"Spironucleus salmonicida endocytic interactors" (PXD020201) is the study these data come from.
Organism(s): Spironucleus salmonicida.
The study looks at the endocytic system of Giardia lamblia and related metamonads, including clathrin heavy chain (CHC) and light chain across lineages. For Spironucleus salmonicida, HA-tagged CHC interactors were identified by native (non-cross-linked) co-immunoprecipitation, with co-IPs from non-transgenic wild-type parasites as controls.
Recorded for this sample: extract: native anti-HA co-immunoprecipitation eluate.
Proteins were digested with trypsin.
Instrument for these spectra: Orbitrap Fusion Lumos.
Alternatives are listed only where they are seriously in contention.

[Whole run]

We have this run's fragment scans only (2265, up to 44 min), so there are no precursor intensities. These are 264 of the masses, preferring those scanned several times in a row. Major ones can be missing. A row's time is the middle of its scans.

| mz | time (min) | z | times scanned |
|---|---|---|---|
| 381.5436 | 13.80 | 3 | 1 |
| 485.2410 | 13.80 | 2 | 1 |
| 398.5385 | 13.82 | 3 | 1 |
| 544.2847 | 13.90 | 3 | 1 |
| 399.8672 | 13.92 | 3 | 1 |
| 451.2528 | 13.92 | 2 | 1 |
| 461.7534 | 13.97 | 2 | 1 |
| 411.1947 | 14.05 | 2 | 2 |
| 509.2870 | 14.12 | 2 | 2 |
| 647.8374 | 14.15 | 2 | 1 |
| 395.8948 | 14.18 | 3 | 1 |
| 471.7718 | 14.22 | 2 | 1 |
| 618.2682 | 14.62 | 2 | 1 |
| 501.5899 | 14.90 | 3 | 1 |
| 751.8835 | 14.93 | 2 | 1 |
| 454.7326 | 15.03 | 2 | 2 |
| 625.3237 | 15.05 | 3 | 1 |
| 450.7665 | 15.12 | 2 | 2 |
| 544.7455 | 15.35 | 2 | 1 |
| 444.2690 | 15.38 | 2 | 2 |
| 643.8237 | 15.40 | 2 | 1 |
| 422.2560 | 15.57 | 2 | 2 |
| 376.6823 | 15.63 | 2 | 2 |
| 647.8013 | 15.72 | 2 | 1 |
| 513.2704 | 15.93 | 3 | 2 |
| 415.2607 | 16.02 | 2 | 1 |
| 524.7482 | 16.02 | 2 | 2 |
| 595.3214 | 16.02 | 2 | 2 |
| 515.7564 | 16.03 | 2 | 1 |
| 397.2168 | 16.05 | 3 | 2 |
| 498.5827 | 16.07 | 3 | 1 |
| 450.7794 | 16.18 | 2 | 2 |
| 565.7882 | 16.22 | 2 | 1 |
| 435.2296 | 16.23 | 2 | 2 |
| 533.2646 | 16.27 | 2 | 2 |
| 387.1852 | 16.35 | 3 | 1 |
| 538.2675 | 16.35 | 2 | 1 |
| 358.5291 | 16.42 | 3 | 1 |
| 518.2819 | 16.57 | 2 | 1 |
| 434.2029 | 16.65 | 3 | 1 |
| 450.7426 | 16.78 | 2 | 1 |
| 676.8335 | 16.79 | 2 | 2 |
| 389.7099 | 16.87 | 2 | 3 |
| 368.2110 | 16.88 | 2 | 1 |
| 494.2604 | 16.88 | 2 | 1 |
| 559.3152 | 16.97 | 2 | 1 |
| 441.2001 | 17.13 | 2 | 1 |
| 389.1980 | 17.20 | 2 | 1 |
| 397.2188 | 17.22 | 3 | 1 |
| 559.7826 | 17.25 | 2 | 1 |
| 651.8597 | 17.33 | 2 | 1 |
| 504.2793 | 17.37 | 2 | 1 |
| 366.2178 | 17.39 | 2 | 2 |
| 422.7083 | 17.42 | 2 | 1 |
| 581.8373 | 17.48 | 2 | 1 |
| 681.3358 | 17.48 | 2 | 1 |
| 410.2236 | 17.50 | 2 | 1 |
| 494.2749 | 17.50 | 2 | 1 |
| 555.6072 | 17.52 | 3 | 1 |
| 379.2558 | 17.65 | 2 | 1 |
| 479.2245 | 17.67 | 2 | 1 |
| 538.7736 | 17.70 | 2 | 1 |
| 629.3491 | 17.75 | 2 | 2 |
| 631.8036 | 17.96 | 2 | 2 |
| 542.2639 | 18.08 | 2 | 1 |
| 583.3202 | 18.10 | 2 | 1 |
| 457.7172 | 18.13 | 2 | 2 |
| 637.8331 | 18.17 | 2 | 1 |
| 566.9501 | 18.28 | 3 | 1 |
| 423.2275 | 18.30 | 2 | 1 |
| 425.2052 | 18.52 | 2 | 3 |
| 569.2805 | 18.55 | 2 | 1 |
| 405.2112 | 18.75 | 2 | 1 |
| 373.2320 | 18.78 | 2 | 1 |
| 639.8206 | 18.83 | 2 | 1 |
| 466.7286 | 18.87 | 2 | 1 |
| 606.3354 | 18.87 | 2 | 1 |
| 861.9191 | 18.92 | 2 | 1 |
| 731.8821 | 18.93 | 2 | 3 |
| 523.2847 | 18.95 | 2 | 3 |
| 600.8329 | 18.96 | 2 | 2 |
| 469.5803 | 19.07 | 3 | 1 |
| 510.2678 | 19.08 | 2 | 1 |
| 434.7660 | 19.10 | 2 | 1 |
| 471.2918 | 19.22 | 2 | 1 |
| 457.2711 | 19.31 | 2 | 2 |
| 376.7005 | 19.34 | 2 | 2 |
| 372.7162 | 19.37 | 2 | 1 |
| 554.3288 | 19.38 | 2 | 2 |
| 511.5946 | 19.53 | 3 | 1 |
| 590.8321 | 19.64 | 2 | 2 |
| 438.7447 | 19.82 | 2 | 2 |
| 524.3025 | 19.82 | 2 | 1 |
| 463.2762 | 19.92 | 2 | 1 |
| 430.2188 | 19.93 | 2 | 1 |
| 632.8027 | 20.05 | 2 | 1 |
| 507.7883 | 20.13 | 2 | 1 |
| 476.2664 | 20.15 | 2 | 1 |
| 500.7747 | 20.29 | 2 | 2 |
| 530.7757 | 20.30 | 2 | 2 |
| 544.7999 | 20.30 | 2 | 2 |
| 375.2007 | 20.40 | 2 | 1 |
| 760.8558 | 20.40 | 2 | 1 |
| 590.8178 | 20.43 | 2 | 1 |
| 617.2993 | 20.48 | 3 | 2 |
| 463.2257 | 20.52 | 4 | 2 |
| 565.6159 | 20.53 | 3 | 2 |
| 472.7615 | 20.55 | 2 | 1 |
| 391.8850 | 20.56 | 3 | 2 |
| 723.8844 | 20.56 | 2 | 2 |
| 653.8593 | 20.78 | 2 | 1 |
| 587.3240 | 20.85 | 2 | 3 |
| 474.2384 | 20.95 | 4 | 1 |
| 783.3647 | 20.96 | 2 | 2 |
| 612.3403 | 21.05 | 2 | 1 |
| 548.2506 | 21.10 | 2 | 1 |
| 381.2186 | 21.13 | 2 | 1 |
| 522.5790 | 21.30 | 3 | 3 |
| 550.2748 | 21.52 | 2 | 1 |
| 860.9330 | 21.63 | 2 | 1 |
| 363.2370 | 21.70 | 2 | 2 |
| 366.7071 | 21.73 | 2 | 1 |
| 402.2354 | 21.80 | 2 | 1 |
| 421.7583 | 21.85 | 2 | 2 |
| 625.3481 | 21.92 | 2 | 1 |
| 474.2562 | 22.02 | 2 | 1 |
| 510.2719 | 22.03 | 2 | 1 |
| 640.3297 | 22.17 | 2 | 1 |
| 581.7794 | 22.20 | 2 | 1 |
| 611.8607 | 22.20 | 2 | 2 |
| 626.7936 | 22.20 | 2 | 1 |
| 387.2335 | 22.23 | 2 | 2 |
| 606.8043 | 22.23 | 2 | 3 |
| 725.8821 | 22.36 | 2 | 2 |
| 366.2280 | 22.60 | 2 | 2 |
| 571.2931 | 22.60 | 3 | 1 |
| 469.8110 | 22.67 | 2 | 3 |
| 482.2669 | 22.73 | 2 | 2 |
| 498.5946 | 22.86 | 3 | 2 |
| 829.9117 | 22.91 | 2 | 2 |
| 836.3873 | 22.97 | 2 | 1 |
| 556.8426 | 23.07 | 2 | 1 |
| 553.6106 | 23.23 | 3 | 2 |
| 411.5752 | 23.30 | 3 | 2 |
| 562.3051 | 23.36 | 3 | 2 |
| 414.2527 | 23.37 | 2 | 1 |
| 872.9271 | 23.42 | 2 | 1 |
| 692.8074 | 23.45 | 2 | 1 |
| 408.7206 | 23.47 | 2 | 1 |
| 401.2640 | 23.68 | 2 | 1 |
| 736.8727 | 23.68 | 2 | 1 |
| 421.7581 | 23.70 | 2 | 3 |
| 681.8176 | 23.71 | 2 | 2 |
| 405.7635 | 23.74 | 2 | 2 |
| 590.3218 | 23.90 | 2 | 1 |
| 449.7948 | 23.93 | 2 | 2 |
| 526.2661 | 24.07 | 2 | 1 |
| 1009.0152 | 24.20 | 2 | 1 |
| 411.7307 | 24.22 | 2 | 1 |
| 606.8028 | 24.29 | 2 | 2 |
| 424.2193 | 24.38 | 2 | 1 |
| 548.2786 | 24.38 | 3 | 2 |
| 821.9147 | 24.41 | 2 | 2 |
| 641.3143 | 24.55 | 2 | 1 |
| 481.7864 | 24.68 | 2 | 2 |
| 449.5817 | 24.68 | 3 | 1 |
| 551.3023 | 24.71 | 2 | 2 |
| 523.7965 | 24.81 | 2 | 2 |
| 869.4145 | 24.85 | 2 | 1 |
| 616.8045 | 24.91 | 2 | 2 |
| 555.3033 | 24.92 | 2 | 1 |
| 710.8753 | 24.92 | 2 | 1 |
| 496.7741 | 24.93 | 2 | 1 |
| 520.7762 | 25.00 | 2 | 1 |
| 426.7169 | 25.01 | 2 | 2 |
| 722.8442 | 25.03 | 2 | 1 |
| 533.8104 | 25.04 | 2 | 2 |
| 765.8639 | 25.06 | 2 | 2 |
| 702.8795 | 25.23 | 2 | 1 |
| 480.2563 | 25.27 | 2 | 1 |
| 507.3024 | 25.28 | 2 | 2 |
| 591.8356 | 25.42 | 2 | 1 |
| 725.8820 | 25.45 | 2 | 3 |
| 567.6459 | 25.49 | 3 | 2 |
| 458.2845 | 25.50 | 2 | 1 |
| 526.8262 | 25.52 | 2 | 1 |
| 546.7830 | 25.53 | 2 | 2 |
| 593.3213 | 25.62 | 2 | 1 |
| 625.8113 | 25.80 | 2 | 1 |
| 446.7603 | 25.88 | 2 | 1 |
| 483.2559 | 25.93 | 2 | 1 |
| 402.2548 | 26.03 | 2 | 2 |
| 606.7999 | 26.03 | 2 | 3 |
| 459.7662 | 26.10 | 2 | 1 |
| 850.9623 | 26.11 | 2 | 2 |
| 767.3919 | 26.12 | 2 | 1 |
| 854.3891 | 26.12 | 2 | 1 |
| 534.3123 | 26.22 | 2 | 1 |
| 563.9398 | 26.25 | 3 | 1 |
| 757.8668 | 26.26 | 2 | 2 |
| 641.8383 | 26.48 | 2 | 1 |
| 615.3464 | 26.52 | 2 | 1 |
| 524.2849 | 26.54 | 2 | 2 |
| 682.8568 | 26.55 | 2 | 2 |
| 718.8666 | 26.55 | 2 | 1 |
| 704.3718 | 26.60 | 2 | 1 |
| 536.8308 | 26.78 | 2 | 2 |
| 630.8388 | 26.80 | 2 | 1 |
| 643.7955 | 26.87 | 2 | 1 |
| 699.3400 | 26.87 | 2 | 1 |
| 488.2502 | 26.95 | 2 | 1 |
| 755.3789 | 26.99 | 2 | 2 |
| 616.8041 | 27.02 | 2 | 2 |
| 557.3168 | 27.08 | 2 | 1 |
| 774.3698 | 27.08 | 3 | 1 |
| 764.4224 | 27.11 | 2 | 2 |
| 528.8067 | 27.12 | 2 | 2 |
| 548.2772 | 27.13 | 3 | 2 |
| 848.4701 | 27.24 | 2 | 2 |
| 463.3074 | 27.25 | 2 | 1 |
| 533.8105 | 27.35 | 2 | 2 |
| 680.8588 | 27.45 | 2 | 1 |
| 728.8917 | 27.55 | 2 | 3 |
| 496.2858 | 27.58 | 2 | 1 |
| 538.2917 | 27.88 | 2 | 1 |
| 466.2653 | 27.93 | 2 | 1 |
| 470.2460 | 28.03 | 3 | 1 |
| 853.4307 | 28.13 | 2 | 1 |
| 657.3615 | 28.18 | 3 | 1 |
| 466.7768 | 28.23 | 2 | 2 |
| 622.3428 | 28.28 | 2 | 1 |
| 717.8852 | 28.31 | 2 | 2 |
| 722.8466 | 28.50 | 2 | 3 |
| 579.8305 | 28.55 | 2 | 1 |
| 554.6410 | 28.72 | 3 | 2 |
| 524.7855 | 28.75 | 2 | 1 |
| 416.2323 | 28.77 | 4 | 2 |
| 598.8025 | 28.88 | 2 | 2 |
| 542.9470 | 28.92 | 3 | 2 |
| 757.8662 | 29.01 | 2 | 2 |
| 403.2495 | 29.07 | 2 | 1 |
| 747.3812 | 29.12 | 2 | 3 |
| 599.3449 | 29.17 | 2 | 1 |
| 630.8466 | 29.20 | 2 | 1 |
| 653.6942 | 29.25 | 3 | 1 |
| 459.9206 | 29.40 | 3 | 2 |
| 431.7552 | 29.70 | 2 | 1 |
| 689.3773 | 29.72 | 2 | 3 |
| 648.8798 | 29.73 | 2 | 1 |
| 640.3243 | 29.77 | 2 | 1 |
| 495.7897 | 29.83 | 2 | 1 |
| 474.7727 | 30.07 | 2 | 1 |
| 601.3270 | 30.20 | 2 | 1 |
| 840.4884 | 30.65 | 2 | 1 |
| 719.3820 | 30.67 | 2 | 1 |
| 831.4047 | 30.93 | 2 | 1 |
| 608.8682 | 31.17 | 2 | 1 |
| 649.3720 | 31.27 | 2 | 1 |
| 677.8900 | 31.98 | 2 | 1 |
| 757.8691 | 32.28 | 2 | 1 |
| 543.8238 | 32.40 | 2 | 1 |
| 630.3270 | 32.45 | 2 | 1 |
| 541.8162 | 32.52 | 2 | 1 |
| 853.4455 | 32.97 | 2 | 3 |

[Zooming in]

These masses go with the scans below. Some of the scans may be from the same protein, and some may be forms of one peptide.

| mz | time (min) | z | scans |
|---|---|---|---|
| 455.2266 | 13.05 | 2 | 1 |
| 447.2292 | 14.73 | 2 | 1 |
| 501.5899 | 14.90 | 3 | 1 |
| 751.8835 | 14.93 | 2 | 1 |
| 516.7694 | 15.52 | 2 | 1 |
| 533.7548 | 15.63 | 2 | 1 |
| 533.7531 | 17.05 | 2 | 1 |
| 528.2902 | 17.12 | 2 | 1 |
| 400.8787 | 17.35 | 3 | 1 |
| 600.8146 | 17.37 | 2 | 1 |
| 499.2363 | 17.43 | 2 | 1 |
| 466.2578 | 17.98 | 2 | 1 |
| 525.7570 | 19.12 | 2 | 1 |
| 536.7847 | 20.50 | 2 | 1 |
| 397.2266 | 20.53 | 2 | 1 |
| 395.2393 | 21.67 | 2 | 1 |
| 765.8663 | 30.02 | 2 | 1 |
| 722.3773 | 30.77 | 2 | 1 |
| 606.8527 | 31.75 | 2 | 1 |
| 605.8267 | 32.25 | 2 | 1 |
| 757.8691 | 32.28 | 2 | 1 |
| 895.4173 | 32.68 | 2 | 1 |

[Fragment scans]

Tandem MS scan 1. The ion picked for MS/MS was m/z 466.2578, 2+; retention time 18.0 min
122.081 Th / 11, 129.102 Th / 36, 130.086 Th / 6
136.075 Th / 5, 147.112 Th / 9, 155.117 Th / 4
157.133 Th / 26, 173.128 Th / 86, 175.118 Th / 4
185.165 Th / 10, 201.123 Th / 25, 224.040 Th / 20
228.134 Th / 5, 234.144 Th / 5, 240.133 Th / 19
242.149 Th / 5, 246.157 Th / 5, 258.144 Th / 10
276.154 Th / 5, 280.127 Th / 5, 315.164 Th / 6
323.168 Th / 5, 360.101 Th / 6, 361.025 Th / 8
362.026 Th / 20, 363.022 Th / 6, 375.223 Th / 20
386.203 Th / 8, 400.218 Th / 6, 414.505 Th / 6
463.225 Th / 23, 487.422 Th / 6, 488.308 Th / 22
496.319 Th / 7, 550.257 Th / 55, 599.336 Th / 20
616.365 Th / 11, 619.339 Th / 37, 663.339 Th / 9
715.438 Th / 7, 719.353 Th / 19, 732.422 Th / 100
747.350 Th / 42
Fragment annotation: y1 (147.11), y2 (276.15), y3 (375.22), y4 (488.31), y5 (616.37), y6 (715.44), y1-H2O (129.10), y1-NH3 (130.09), y2-H2O (258.14), y5-NH3 (599.34)
Sequence: ESVQIVEK
Estimated confidence: 90%
Source protein: Uncharacterized protein (SS50377_14367, V6LNH9)

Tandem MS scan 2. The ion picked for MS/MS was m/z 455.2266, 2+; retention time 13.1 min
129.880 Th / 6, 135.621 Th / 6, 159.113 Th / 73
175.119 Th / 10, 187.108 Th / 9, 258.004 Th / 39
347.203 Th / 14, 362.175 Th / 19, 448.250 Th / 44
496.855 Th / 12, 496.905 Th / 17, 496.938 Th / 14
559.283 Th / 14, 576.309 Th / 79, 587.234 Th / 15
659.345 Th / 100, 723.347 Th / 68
Fragment annotation: y1 (175.12), y3 (347.20), y4 (448.25), y5 (576.31), y6 (723.35), y6^2 (362.18), b2 (187.11), y5-NH3 (559.28), y6-CH4SO (659.35), a2 (159.11)
Sequence: SVM(ox)QTTAR
Estimated confidence: 99%
Source protein: Dynein heavy chain (SS50377_11139, V6M597)

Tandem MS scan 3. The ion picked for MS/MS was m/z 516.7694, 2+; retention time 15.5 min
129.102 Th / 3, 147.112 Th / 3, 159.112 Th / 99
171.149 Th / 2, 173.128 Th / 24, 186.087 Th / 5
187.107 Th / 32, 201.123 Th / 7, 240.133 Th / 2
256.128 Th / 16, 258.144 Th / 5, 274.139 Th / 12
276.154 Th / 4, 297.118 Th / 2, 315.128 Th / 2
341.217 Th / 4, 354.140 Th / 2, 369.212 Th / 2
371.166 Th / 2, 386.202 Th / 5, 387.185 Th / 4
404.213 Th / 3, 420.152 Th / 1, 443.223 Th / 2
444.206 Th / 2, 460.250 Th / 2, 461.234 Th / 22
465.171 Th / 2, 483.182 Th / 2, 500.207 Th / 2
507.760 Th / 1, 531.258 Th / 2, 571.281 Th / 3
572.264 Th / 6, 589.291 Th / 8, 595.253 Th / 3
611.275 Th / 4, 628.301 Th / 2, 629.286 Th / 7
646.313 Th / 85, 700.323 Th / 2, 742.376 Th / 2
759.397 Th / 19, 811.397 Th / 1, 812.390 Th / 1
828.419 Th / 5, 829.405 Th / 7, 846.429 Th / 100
Fragment annotation: y1 (147.11), y2 (276.15), y3 (404.21), y4 (461.23), y5 (589.29), y6 (646.31), y7 (759.40), y8 (846.43), b2 (187.11), b3 (274.14), y1-H2O (129.10), y2-H2O (258.14), y3-H2O (386.20), y3-NH3 (387.19), y4-H2O (443.22), y4-NH3 (444.21), y5-H2O (571.28), y5-NH3 (572.26), y6-H2O (628.30), y6-NH3 (629.29), y7-NH3 (742.38), y8-H2O (828.42), y8-NH3 (829.41), b3-H2O (256.13), b4-H2O (369.21), a2 (159.11), parent-H2O^2 (507.76), int(SL-CO) (173.13), int(GQ) (186.09), int(SL) (201.12), int(GQE-H2O) (297.12), int(GQE) (315.13), int(GQGQ) (371.17)
Sequence: SVSLGQGQEK
Estimated confidence: 99%
Source protein: Dynein heavy chain (SS50377_11139, V6M597)

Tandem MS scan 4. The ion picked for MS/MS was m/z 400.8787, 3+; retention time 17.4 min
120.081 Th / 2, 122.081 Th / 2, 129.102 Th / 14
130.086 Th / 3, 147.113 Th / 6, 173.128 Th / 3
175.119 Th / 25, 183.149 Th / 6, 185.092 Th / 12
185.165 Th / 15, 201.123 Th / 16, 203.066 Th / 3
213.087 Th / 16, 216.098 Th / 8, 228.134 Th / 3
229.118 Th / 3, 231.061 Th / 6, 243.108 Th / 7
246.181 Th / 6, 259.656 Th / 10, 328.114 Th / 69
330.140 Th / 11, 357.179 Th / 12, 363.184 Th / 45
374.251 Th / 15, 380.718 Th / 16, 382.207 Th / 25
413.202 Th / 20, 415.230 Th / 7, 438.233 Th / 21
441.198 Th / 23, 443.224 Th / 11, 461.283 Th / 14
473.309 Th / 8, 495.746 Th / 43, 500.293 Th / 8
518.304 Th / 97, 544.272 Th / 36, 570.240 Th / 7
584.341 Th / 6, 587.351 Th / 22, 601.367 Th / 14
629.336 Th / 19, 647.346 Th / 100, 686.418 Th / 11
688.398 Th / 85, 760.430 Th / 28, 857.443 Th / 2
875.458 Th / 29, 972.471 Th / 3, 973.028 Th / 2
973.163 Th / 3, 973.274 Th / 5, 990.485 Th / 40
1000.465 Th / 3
Fragment annotation: y1 (175.12), y3 (374.25), y4 (461.28), y5 (518.30), y5^2 (259.66), y6 (647.35), y7 (760.43), y7^2 (380.72), y8 (875.46), y8^2 (438.23), y9 (990.49), y9^2 (495.75), y10^2 (544.27), y10^3 (363.18), b4 (441.20), y5-H2O (500.29), y6-H2O (629.34), y8-H2O (857.44), y9-H2O (972.47), a2 (183.15), a4 (413.20), int(PD-CO) (185.09), int(DI-CO) (201.12), int(DD-CO) (203.07), int(PD) (213.09), int(GSA) (216.10), int(DI) (229.12), int(DD) (231.06), int(PDD) (328.11), int(PDDIE) (570.24)
Sequence: LPDDIEGSAKR
Estimated confidence: 99%
Source protein: Dynein heavy chain (SS50377_11139, V6M597)

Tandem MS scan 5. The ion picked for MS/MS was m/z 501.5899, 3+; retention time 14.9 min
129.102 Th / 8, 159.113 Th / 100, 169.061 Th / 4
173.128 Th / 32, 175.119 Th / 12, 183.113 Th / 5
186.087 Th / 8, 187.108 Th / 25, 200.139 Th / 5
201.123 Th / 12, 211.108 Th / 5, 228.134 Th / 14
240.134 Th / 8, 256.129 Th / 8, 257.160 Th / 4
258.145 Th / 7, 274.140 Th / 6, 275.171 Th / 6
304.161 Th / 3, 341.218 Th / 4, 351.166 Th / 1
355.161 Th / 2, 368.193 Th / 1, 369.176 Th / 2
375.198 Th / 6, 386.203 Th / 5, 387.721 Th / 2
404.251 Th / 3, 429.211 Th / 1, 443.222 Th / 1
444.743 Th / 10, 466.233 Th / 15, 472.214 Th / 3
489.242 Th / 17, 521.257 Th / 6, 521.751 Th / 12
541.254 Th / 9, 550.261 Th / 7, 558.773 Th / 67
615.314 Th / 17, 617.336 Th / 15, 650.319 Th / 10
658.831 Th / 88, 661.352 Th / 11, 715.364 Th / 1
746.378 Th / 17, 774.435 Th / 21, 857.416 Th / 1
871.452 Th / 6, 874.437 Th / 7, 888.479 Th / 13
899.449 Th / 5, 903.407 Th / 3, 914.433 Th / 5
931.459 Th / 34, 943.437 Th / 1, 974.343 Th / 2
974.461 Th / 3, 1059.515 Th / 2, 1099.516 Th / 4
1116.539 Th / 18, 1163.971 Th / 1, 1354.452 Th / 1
Compared with scan 3, the neutral mass is about 470.22 Da heavier. Shared peaks include scan 3's b2 and b3. Moved by the same mass: that scan's y1 to 617.34 (y5 here), y2 to 746.38 (y6 here), y3 to 874.44 (y7 here), y4 to 931.46 (y8 here), y5 to 1059.52 (y9 here).
Fragment annotation: y1 (175.12), y2 (304.16), y3 (375.20), y4 (489.24), y5 (617.34), y6 (746.38), y7 (874.44), y8 (931.46), y8^2 (466.23), y9 (1059.52), y10 (1116.54), y10^2 (558.77), y11^2 (615.31), y12^2 (658.83), b2 (187.11), b3 (274.14), y4-NH3 (472.21), y7-NH3 (857.42), y7-NH3^2 (429.21), y8-NH3 (914.43), y9-H2O^2 (521.26), y9-NH3^2 (521.75), y10-NH3 (1099.52), y10-NH3^2 (550.26), y12-NH3^2 (650.32), b3-H2O (256.13), a2 (159.11), int(SL-CO) (173.13), int(SL-H2O) (183.11), int(GQ) (186.09), int(SL) (201.12), int(EK-H2O) (240.13), int(EK) (258.15), int(QEK-H2O) (368.19), int(QEK) (386.20), int(GQEK) (443.22)
Sequence: SVSLGQGQEKNAER
Estimated confidence: 99%
Source protein: Dynein heavy chain (SS50377_11139, V6M597)

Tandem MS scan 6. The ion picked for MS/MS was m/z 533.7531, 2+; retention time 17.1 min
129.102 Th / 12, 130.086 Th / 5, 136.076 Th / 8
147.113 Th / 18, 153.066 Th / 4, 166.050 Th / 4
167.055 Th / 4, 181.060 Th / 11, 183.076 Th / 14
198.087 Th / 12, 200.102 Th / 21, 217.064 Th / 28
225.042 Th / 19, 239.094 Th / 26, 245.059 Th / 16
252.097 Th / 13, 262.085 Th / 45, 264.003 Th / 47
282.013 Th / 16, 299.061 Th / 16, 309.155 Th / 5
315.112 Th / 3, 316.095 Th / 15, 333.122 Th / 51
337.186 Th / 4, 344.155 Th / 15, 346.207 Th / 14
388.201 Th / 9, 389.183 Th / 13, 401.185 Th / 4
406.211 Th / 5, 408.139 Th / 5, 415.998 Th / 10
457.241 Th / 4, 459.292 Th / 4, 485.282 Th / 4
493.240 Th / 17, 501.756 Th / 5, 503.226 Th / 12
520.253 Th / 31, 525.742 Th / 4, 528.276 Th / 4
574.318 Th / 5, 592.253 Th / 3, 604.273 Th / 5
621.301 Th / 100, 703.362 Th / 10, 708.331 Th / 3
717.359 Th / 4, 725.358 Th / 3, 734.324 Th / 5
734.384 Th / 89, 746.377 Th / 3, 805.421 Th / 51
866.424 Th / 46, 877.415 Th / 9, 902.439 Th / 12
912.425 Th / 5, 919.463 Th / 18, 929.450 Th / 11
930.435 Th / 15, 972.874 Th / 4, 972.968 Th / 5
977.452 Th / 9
Fragment annotation: y1 (147.11), y3 (406.21), y4 (520.25), y5 (621.30), y6 (734.38), y7 (805.42), y8 (919.46), b2 (262.09), b3 (333.12), y1-H2O (129.10), y1-NH3 (130.09), y3-H2O (388.20), y3-NH3 (389.18), y4-NH3 (503.23), y5-NH3 (604.27), y6-NH3 (717.36), y8-NH3 (902.44), b2-CH4SO (198.09), b2-NH3 (245.06), b3-H2O (315.11), b3-NH3 (316.10), b7-CH4SO (725.36), parent-CH4SO^2 (501.76), int(TNQ) (344.16), int(LTNQ) (457.24)
Sequence: M(ox)NALTNQMK
Estimated confidence: 99%
Source protein: Dynein heavy chain (SS50377_11139, V6M597)
Probably mixed in: AQYEDIAQK (2+), giving b2 (200.10), y3 (346.21), y4 (459.29), y5 (574.32), y6 (703.36), y7 (866.42)

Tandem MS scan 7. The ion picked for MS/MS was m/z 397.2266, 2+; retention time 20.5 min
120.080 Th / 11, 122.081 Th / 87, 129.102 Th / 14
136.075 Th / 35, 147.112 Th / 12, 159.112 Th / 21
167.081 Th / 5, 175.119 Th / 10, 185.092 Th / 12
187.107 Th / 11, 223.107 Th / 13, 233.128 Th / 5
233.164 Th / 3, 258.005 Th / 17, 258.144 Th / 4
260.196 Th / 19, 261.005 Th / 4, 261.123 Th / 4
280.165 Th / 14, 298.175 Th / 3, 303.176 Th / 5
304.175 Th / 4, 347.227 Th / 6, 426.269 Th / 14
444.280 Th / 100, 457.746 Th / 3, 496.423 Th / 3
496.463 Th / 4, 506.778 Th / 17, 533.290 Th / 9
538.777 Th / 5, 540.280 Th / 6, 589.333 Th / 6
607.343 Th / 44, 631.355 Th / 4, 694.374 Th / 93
Fragment annotation: y1 (147.11), y2 (260.20), y3 (347.23), y4 (444.28), y5 (607.34), y5^2 (304.18), y6 (694.37), b2 (187.11), y1-H2O (129.10), y4-H2O (426.27), y5-H2O (589.33), a2 (159.11), int(PS-H2O) (167.08), int(PS) (185.09), int(YP-CO) (233.13), int(YP) (261.12), int(PSL-H2O) (280.17), int(PSL) (298.18), immonium Y (136.08)
Sequence: VSYPSLK
Estimated confidence: 99%
Source protein: Dynein heavy chain (SS50377_11139, V6M597)

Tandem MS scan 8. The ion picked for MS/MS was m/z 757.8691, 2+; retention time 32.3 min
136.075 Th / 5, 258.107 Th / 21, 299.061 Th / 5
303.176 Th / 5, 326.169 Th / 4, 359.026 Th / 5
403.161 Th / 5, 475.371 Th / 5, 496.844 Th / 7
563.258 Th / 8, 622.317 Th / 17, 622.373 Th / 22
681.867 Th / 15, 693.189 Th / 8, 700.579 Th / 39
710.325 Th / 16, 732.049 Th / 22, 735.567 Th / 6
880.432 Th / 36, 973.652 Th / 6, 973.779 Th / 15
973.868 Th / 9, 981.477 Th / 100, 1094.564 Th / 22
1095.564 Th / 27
Fragment annotation: y3 (303.18), y5 (563.26), y6 (710.33), y8 (880.43), y9 (981.48), y10 (1094.56), b3 (258.11), b4-H2O (403.16), immonium Y (136.08), y10 isotope (1095.56)
Sequence: EGAYITGLFMEGAR
Estimated confidence: 99%
Source protein: Dynein heavy chain (SS50377_11139, V6M597)

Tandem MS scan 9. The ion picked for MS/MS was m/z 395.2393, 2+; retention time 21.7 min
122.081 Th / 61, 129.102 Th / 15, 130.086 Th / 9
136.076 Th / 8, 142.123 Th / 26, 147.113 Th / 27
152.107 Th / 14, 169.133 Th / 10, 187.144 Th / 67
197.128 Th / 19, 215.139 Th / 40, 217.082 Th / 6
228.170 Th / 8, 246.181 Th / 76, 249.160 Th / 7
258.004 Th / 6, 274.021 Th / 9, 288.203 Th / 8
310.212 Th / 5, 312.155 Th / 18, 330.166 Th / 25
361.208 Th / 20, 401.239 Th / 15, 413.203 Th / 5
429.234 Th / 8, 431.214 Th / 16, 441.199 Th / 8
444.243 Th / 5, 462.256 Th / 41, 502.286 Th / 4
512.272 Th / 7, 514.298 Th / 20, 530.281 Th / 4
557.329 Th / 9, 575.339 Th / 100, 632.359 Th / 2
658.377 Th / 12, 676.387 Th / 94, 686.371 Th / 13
Fragment annotation: y1 (147.11), y2 (246.18), y3 (361.21), y4 (462.26), y5 (575.34), y6 (676.39), b2 (215.14), y1-H2O (129.10), y1-NH3 (130.09), y2-H2O (228.17), y4-H2O (444.24), y5-H2O (557.33), y6-H2O (658.38), b2-H2O (197.13), b3-H2O (310.21), a2 (187.14), int(TD) (217.08), int(LTD-H2O) (312.16), int(LTD) (330.17), int(LTDV) (429.23), int(TLTD) (431.21)
Sequence: LTLTDVK
Estimated confidence: 98%
Source protein: Dynein heavy chain (SS50377_11139, V6M597)

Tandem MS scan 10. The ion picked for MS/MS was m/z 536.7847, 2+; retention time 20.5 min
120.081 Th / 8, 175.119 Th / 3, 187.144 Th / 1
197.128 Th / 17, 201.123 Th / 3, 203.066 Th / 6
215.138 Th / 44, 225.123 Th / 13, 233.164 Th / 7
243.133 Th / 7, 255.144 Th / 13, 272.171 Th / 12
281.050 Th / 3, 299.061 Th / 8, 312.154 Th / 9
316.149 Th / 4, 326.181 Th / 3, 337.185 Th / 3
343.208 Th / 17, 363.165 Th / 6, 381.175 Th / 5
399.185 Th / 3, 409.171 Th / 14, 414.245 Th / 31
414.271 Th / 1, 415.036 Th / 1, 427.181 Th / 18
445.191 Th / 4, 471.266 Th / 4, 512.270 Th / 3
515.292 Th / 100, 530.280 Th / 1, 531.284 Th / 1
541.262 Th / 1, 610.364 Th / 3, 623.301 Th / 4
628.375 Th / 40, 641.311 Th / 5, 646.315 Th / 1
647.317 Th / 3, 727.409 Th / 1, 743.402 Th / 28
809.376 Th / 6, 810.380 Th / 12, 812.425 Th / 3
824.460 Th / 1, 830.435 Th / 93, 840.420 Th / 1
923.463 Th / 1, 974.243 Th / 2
Fragment annotation: y1 (175.12), y2 (272.17), y3 (343.21), y4 (414.25), y5 (515.29), y6 (628.38), y7 (743.40), y8 (830.44), b2 (243.13), b4 (445.19), y2-NH3 (255.14), y3-NH3 (326.18), y6-H2O (610.36), y8-H2O (812.43), b2-H2O (225.12), b3-H2O (312.15), b4-H2O (427.18), b6-H2O (641.31), a2 (215.14), int(LS) (201.12), int(SD) (203.07), int(LSD) (316.15)
Sequence: ELSDITAAPR
Estimated confidence: 99%
Source protein: Dynein heavy chain (SS50377_11139, V6M597)

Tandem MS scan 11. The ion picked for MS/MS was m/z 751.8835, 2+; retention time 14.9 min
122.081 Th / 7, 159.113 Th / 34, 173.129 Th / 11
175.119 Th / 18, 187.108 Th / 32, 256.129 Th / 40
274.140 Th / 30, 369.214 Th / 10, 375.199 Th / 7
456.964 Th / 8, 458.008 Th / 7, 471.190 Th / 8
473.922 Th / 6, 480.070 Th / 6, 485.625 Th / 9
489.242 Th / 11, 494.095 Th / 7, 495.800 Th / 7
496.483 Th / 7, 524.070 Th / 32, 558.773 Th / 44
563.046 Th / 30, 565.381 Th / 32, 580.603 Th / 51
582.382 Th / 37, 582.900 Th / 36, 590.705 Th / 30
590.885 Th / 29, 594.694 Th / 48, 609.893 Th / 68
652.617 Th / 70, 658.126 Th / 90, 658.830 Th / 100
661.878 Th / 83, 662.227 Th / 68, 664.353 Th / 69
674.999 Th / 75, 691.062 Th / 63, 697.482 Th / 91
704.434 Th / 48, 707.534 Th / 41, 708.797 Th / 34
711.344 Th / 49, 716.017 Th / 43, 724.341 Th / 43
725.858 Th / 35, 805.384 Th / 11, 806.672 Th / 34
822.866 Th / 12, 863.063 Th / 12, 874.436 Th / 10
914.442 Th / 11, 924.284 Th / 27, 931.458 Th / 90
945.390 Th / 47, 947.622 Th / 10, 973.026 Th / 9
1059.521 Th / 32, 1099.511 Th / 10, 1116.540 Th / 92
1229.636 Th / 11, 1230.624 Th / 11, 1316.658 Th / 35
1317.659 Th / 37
Same neutral mass as scan 5, in a different charge state and at about the same time. Shared peaks include scan 5's y3, y4, y7, y8, y9, y10, y10^2 and y12^2.
Fragment annotation: y1 (175.12), y3 (375.20), y4 (489.24), y7 (874.44), y8 (931.46), y9 (1059.52), y10 (1116.54), y10^2 (558.77), y12 (1316.66), y12^2 (658.83), b2 (187.11), b3 (274.14), y8-NH3 (914.44), y10-NH3 (1099.51), b3-H2O (256.13), b4-H2O (369.21), a2 (159.11), y12 isotope (1317.66)
Sequence: SVSLGQGQEKNAER
Estimated confidence: 99%
Source protein: Dynein heavy chain (SS50377_11139, V6M597)

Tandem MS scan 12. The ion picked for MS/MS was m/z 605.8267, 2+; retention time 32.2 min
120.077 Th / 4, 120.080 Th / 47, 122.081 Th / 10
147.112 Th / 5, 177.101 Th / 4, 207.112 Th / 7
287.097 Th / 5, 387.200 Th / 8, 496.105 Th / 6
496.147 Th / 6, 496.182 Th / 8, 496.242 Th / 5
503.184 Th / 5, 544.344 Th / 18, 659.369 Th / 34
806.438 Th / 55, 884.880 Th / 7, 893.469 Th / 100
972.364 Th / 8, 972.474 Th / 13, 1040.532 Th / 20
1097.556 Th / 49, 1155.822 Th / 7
Fragment annotation: y1 (147.11), y5 (544.34), y6 (659.37), y7 (806.44), y8 (893.47), y9 (1040.53), y10 (1097.56), b4-H2O (387.20), int(DNG) (287.10), immonium F (120.08)
Sequence: LGFSFDNGLIK
Estimated confidence: 99%
Source protein: Dynein heavy chain (SS50377_11139, V6M597)

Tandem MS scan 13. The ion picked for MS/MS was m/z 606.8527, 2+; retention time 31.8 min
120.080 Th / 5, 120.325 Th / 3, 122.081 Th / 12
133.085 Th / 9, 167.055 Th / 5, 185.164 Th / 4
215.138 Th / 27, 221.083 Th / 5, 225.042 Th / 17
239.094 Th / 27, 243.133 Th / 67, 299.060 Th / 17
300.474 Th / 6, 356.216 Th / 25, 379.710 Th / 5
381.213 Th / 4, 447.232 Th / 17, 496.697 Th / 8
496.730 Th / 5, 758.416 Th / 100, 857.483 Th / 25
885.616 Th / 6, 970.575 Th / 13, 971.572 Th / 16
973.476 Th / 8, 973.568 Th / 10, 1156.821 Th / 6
Fragment annotation: y3 (447.23), y6 (758.42), y6^2 (379.71), y7 (857.48), y8 (970.58), b2 (243.13), b3 (356.22), a2 (215.14), y8 isotope (971.57)
Sequence: LEIVPTIWNK
Estimated confidence: 90%
Source protein: Dynein heavy chain (SS50377_11139, V6M597)

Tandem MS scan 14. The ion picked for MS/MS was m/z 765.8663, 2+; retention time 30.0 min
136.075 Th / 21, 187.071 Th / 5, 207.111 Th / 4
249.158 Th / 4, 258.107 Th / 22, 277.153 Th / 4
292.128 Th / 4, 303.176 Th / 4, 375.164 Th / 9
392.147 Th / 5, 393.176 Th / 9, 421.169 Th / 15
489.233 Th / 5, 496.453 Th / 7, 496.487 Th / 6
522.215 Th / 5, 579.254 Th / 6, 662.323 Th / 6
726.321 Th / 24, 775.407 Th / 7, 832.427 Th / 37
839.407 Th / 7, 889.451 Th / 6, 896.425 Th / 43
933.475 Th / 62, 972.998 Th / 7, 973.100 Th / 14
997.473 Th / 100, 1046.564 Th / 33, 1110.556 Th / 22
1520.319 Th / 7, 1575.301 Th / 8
Relative to scan 8, this peptide measures about 15.99 Da heavier. Recurring here: that scan's b3 and y3. Shifted by that mass: scan 8's y5 to 579.25, y6 to 726.32, y8 to 896.43, y9 to 997.47, y10 to 1110.56.
Fragment annotation: y3 (303.18), y5 (579.25), y6 (726.32), y7 (839.41), y8 (896.43), y9 (997.47), y10 (1110.56), b2 (187.07), b3 (258.11), b4 (421.17), y6-CH4SO (662.32), y7-CH4SO (775.41), y8-CH4SO (832.43), y9-CH4SO (933.48), y10-CH4SO (1046.56), a4 (393.18), int(YI-CO) (249.16), int(YI) (277.15), int(GAY) (292.13), immonium Y (136.08)
Sequence: EGAYITGLFM(ox)EGAR
Estimated confidence: 99%
Source protein: Dynein heavy chain (SS50377_11139, V6M597)

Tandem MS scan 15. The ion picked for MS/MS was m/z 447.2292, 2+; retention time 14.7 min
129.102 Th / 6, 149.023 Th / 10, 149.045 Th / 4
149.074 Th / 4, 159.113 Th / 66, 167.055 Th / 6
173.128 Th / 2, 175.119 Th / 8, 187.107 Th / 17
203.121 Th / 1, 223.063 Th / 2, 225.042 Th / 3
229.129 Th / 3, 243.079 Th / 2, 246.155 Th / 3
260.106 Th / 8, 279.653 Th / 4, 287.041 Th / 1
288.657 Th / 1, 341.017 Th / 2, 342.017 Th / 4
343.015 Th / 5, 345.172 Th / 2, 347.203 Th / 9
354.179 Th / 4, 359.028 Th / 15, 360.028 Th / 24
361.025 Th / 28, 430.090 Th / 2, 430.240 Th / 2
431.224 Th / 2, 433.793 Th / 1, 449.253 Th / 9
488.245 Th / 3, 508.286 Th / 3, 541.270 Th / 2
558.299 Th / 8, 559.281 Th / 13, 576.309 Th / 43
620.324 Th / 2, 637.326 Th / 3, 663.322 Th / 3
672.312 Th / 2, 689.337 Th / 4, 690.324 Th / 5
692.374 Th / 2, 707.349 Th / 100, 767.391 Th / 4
Relative to scan 2, this peptide measures about 15.99 Da lighter. Recurring here: that scan's b2, y1, y3 and y5. Shifted by that mass, divided by the ion's charge: that scan's y6 to 707.35, y6^2 to 354.18.
Fragment annotation: y1 (175.12), y2 (246.16), y3 (347.20), y5 (576.31), y5^2 (288.66), y6 (707.35), y6^2 (354.18), b2 (187.11), y2-NH3 (229.13), y4-H2O (430.24), y4-NH3 (431.22), y5-H2O (558.30), y5-NH3 (559.28), y5-H2O^2 (279.65), y6-H2O (689.34), y6-NH3 (690.32), y6-H2O^2 (345.17), a2 (159.11), int(MQ) (260.11)
Sequence: SVMQTTAR
Estimated confidence: 99%
Source protein: Dynein heavy chain (SS50377_11139, V6M597)

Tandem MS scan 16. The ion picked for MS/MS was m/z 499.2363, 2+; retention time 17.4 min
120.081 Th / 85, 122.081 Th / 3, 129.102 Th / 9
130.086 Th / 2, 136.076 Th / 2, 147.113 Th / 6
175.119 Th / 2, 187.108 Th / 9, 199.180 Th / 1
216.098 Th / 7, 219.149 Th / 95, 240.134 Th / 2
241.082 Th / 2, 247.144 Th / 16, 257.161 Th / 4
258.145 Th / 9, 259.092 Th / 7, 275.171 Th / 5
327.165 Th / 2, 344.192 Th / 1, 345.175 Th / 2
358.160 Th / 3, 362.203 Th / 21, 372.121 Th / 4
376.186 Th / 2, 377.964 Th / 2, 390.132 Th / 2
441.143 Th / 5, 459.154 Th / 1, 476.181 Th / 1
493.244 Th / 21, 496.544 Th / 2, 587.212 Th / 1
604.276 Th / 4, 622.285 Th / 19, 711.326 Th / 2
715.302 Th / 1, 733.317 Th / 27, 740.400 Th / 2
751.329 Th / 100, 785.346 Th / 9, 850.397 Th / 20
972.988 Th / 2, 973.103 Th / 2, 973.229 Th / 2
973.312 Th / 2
Fragment annotation: y1 (147.11), y2 (275.17), y3 (362.20), y4 (493.24), y5 (622.29), y6 (751.33), y7 (850.40), b2 (247.14), b3 (376.19), y1-H2O (129.10), y1-NH3 (130.09), y2-H2O (257.16), y2-NH3 (258.15), y3-H2O (344.19), y3-NH3 (345.18), y5-H2O (604.28), y6-H2O (733.32), a2 (219.15), int(SQ) (216.10), int(EE-H2O) (241.08), int(EE) (259.09), int(VEE) (358.16), int(EEM-H2O) (372.12), int(EEM) (390.13), int(EMSQ) (476.18), immonium F (120.08)
Sequence: FVEEMSQK
Estimated confidence: 99%
Source protein: Dynein heavy chain (SS50377_11139, V6M597)

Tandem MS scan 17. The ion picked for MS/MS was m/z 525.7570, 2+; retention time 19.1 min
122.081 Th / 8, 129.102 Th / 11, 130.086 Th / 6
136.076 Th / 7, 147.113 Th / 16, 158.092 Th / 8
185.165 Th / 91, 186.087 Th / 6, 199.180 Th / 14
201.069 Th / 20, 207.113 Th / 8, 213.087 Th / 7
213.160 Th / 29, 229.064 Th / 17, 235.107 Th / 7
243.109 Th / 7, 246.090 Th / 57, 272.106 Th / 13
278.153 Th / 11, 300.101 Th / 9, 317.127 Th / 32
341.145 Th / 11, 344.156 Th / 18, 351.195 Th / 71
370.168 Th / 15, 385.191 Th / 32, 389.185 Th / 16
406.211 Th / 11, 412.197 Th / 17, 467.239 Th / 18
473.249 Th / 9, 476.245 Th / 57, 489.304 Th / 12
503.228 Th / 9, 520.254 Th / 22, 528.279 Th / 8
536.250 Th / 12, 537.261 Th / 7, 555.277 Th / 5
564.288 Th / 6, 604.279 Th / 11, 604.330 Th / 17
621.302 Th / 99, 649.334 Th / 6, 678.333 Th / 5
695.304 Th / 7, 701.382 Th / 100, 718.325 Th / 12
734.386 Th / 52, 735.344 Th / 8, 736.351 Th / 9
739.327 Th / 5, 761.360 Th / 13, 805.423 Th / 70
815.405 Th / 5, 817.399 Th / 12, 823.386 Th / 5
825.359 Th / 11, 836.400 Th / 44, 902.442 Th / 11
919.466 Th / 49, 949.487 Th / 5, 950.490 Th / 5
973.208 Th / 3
Against scan 6, this peptide measures about 15.99 Da lighter. The peaks in common include that scan's y1, y3, y4, y5, y6, y7 and y8. Shifted by that mass: scan 6's b2 to 246.09, b3 to 317.13.
Fragment annotation: y1 (147.11), y2 (278.15), y3 (406.21), y4 (520.25), y5 (621.30), y6 (734.39), y7 (805.42), y8 (919.47), b2 (246.09), b3 (317.13), y1-H2O (129.10), y1-NH3 (130.09), y3-NH3 (389.19), y4-NH3 (503.23), y5-NH3 (604.28), y8-NH3 (902.44), b2-NH3 (229.06), b3-NH3 (300.10), b4-H2O (412.20), int(TNQ) (344.16)
Sequence: MNALTNQMK
Estimated confidence: 99%
Source protein: Dynein heavy chain (SS50377_11139, V6M597)
Probably mixed in: VLTGNFNQR (2+), giving b2 (213.16), y4 (564.29), y5 (678.33), y7 (836.40), y8 (949.49)

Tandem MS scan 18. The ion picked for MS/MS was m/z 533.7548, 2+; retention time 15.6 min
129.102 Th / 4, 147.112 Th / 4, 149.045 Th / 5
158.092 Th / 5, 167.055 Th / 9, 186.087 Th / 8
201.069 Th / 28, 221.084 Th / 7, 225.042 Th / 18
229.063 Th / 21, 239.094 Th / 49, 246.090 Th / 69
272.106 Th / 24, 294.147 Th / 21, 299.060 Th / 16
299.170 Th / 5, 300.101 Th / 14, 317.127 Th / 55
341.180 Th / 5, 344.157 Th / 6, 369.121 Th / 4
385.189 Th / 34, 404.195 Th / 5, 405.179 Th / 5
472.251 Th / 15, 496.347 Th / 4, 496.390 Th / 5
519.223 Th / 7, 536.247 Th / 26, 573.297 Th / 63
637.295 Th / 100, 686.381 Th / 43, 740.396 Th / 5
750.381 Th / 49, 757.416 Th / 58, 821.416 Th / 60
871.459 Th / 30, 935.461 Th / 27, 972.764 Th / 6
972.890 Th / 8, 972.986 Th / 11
Against scan 17, the neutral mass is about 16.00 Da heavier. Recurring here: scan 17's b2, b3 and y1. Shifted by that mass: that scan's y2 to 294.15, y4 to 536.25, y5 to 637.30, y6 to 750.38, y7 to 821.42.
Fragment annotation: y1 (147.11), y2 (294.15), y4 (536.25), y5 (637.30), y6 (750.38), y7 (821.42), y8 (935.46), b2 (246.09), b3 (317.13), y1-H2O (129.10), y3-H2O (404.20), y3-NH3 (405.18), y4-CH4SO (472.25), y4-NH3 (519.22), y5-CH4SO (573.30), y6-CH4SO (686.38), y7-CH4SO (757.42), y8-CH4SO (871.46), b2-NH3 (229.06), b3-NH3 (300.10), int(NA-CO) (158.09), int(NA) (186.09), int(NAL) (299.17), int(TNQ) (344.16)
Sequence: MNALTNQM(ox)K
Estimated confidence: 99%
Source protein: Dynein heavy chain (SS50377_11139, V6M597)

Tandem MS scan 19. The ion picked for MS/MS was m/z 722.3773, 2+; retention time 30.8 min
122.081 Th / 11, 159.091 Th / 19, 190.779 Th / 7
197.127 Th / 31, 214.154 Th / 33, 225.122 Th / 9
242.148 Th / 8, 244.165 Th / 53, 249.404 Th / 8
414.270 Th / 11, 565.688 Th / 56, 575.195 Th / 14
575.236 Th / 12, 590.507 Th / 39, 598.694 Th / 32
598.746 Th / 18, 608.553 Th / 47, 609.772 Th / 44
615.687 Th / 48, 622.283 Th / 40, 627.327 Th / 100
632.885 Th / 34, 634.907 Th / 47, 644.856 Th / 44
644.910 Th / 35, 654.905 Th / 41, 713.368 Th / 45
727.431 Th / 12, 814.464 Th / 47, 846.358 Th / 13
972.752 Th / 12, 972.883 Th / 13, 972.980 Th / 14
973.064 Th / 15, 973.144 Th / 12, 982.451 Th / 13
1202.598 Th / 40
Fragment annotation: y2 (244.17), y4 (414.27), y7 (727.43), y8 (814.46), y11 (1202.60), b2 (242.15), b2-NH3 (225.12), a2 (214.15), parent-H2O^2 (713.37), immonium W (159.09)
Sequence: QLSDWSAELGLPK
Estimated confidence: 90%
Source protein: Dynein heavy chain (SS50377_11139, V6M597)

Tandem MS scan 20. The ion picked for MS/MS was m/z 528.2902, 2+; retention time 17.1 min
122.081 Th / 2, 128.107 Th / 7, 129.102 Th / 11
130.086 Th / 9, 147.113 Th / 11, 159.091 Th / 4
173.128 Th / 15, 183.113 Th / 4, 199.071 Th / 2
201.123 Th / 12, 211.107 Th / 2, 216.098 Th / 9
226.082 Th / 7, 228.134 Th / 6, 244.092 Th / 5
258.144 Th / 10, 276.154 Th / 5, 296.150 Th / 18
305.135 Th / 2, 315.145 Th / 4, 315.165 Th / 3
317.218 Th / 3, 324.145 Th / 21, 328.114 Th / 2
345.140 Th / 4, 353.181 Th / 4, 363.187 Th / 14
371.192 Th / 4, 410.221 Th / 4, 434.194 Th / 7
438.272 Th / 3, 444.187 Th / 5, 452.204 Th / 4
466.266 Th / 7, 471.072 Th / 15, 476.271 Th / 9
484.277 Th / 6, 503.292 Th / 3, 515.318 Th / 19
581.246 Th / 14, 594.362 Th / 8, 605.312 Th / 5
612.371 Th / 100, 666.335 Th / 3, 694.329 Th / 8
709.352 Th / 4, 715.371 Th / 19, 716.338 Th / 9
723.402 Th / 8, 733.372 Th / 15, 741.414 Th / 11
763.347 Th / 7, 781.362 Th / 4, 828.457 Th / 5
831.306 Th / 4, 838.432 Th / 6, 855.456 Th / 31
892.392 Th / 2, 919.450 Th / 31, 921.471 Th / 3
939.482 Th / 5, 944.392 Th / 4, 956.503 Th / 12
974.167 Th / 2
Fragment annotation: y1 (147.11), y3 (317.22), y5 (515.32), y6 (612.37), y7 (741.41), y8 (855.46), y9 (956.50), b2 (201.12), b3 (315.17), y1-H2O (129.10), y1-NH3 (130.09), y6-H2O (594.36), y7-H2O (723.40), y8-NH3 (838.43), y9-NH3 (939.48), b2-H2O (183.11), a2 (173.13), int(TN) (216.10), int(NE-H2O) (226.08), int(NE) (244.09), int(TNE) (345.14), int(PPTG) (353.18), int(PPTGI) (466.27)
Sequence: VTNEPPTGIK
Estimated confidence: 99%
Source protein: Dynein heavy chain (SS50377_11139, V6M597)
Probably mixed in: HWQEISEK (2+), giving y2 (276.15), b2 (324.15), y3 (363.19), b3 (452.20), y4 (476.27), b4 (581.25), y5 (605.31), b5 (694.33), y6 (733.37), b6 (781.36), y7 (919.45)

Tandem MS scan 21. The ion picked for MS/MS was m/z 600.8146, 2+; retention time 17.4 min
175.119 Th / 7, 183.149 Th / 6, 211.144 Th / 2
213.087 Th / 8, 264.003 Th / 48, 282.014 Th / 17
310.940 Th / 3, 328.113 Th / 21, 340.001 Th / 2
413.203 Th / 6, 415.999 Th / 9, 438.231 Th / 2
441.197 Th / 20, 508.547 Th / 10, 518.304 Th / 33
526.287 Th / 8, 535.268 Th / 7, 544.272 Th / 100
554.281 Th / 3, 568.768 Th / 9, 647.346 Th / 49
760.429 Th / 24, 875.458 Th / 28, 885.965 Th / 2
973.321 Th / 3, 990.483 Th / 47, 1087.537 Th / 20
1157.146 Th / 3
Same neutral mass as scan 4, at another charge and at about the same time. Shared peaks include scan 4's y1, y5, y6, y7, y8, y8^2, y9 and y10^2.
Fragment annotation: y1 (175.12), y5 (518.30), y6 (647.35), y7 (760.43), y8 (875.46), y8^2 (438.23), y9 (990.48), y10 (1087.54), y10^2 (544.27), b2 (211.14), b4 (441.20), b5 (554.28), y10-H2O^2 (535.27), a2 (183.15), a4 (413.20), a5 (526.29), int(PD) (213.09), int(PDD) (328.11)
Sequence: LPDDIEGSAKR
Estimated confidence: 99%
Source protein: Dynein heavy chain (SS50377_11139, V6M597)

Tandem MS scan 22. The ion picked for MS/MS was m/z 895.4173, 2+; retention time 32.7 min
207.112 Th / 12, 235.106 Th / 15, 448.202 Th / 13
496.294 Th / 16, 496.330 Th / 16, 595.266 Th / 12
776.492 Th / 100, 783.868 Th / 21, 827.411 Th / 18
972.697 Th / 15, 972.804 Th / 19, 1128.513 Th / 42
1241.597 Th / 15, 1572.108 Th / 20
Fragment annotation: y4 (448.20), y5 (595.27), y10 (1128.51), y11 (1241.60), b2 (235.11), a2 (207.11)
Sequence: AYANEIFSDALFEDGK
Estimated confidence: 90%
Source protein: Dynein heavy chain (SS50377_11139, V6M597)

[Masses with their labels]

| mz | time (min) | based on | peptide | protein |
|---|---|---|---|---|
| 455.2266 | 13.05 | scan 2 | SVM(ox)QTTAR | Dynein heavy chain (V6M597) |
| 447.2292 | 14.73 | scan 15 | SVMQTTAR | Dynein heavy chain (V6M597) |
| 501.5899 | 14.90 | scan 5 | SVSLGQGQEKNAER | Dynein heavy chain (V6M597) |
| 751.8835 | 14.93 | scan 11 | SVSLGQGQEKNAER | Dynein heavy chain (V6M597) |
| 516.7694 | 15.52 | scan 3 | SVSLGQGQEK | Dynein heavy chain (V6M597) |
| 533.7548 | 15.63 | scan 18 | MNALTNQM(ox)K | Dynein heavy chain (V6M597) |
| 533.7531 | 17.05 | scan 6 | M(ox)NALTNQMK | Dynein heavy chain (V6M597) |
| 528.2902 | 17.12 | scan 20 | VTNEPPTGIK | Dynein heavy chain (V6M597) |
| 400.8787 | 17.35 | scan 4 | LPDDIEGSAKR | Dynein heavy chain (V6M597) |
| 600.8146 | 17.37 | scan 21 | LPDDIEGSAKR | Dynein heavy chain (V6M597) |
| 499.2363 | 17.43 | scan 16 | FVEEMSQK | Dynein heavy chain (V6M597) |
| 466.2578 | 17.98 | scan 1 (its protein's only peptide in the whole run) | ESVQIVEK | Uncharacterized protein (V6LNH9) (rests on one peptide) |
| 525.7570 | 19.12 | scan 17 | MNALTNQMK | Dynein heavy chain (V6M597) |
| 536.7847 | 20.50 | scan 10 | ELSDITAAPR | Dynein heavy chain (V6M597) |
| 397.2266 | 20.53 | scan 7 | VSYPSLK | Dynein heavy chain (V6M597) |
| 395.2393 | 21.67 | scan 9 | LTLTDVK | Dynein heavy chain (V6M597) |
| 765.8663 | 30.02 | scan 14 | EGAYITGLFM(ox)EGAR | Dynein heavy chain (V6M597) |
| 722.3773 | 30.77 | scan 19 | QLSDWSAELGLPK | Dynein heavy chain (V6M597) |
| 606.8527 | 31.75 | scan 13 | LEIVPTIWNK | Dynein heavy chain (V6M597) |
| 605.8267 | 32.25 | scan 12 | LGFSFDNGLIK | Dynein heavy chain (V6M597) |
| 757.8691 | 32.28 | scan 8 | EGAYITGLFMEGAR | Dynein heavy chain (V6M597) |
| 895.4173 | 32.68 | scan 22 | AYANEIFSDALFEDGK | Dynein heavy chain (V6M597) |

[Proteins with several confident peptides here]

- Scans 2, 3, 4, 5, 6, 7, 8, 9, 10, 11, 12, 13, 14, 15, 16, 17, 18, 19, 20, 21 and 22: 15 peptides of Dynein heavy chain (SS50377_11139, V6M597). These scans cover residues 1827-1837, 1934-1966, 2029-2038, 2144-2159, 2275-2290, 2312-2328, 2343-2355, 2371-2378 and 2397-2420 of its 2502 residues.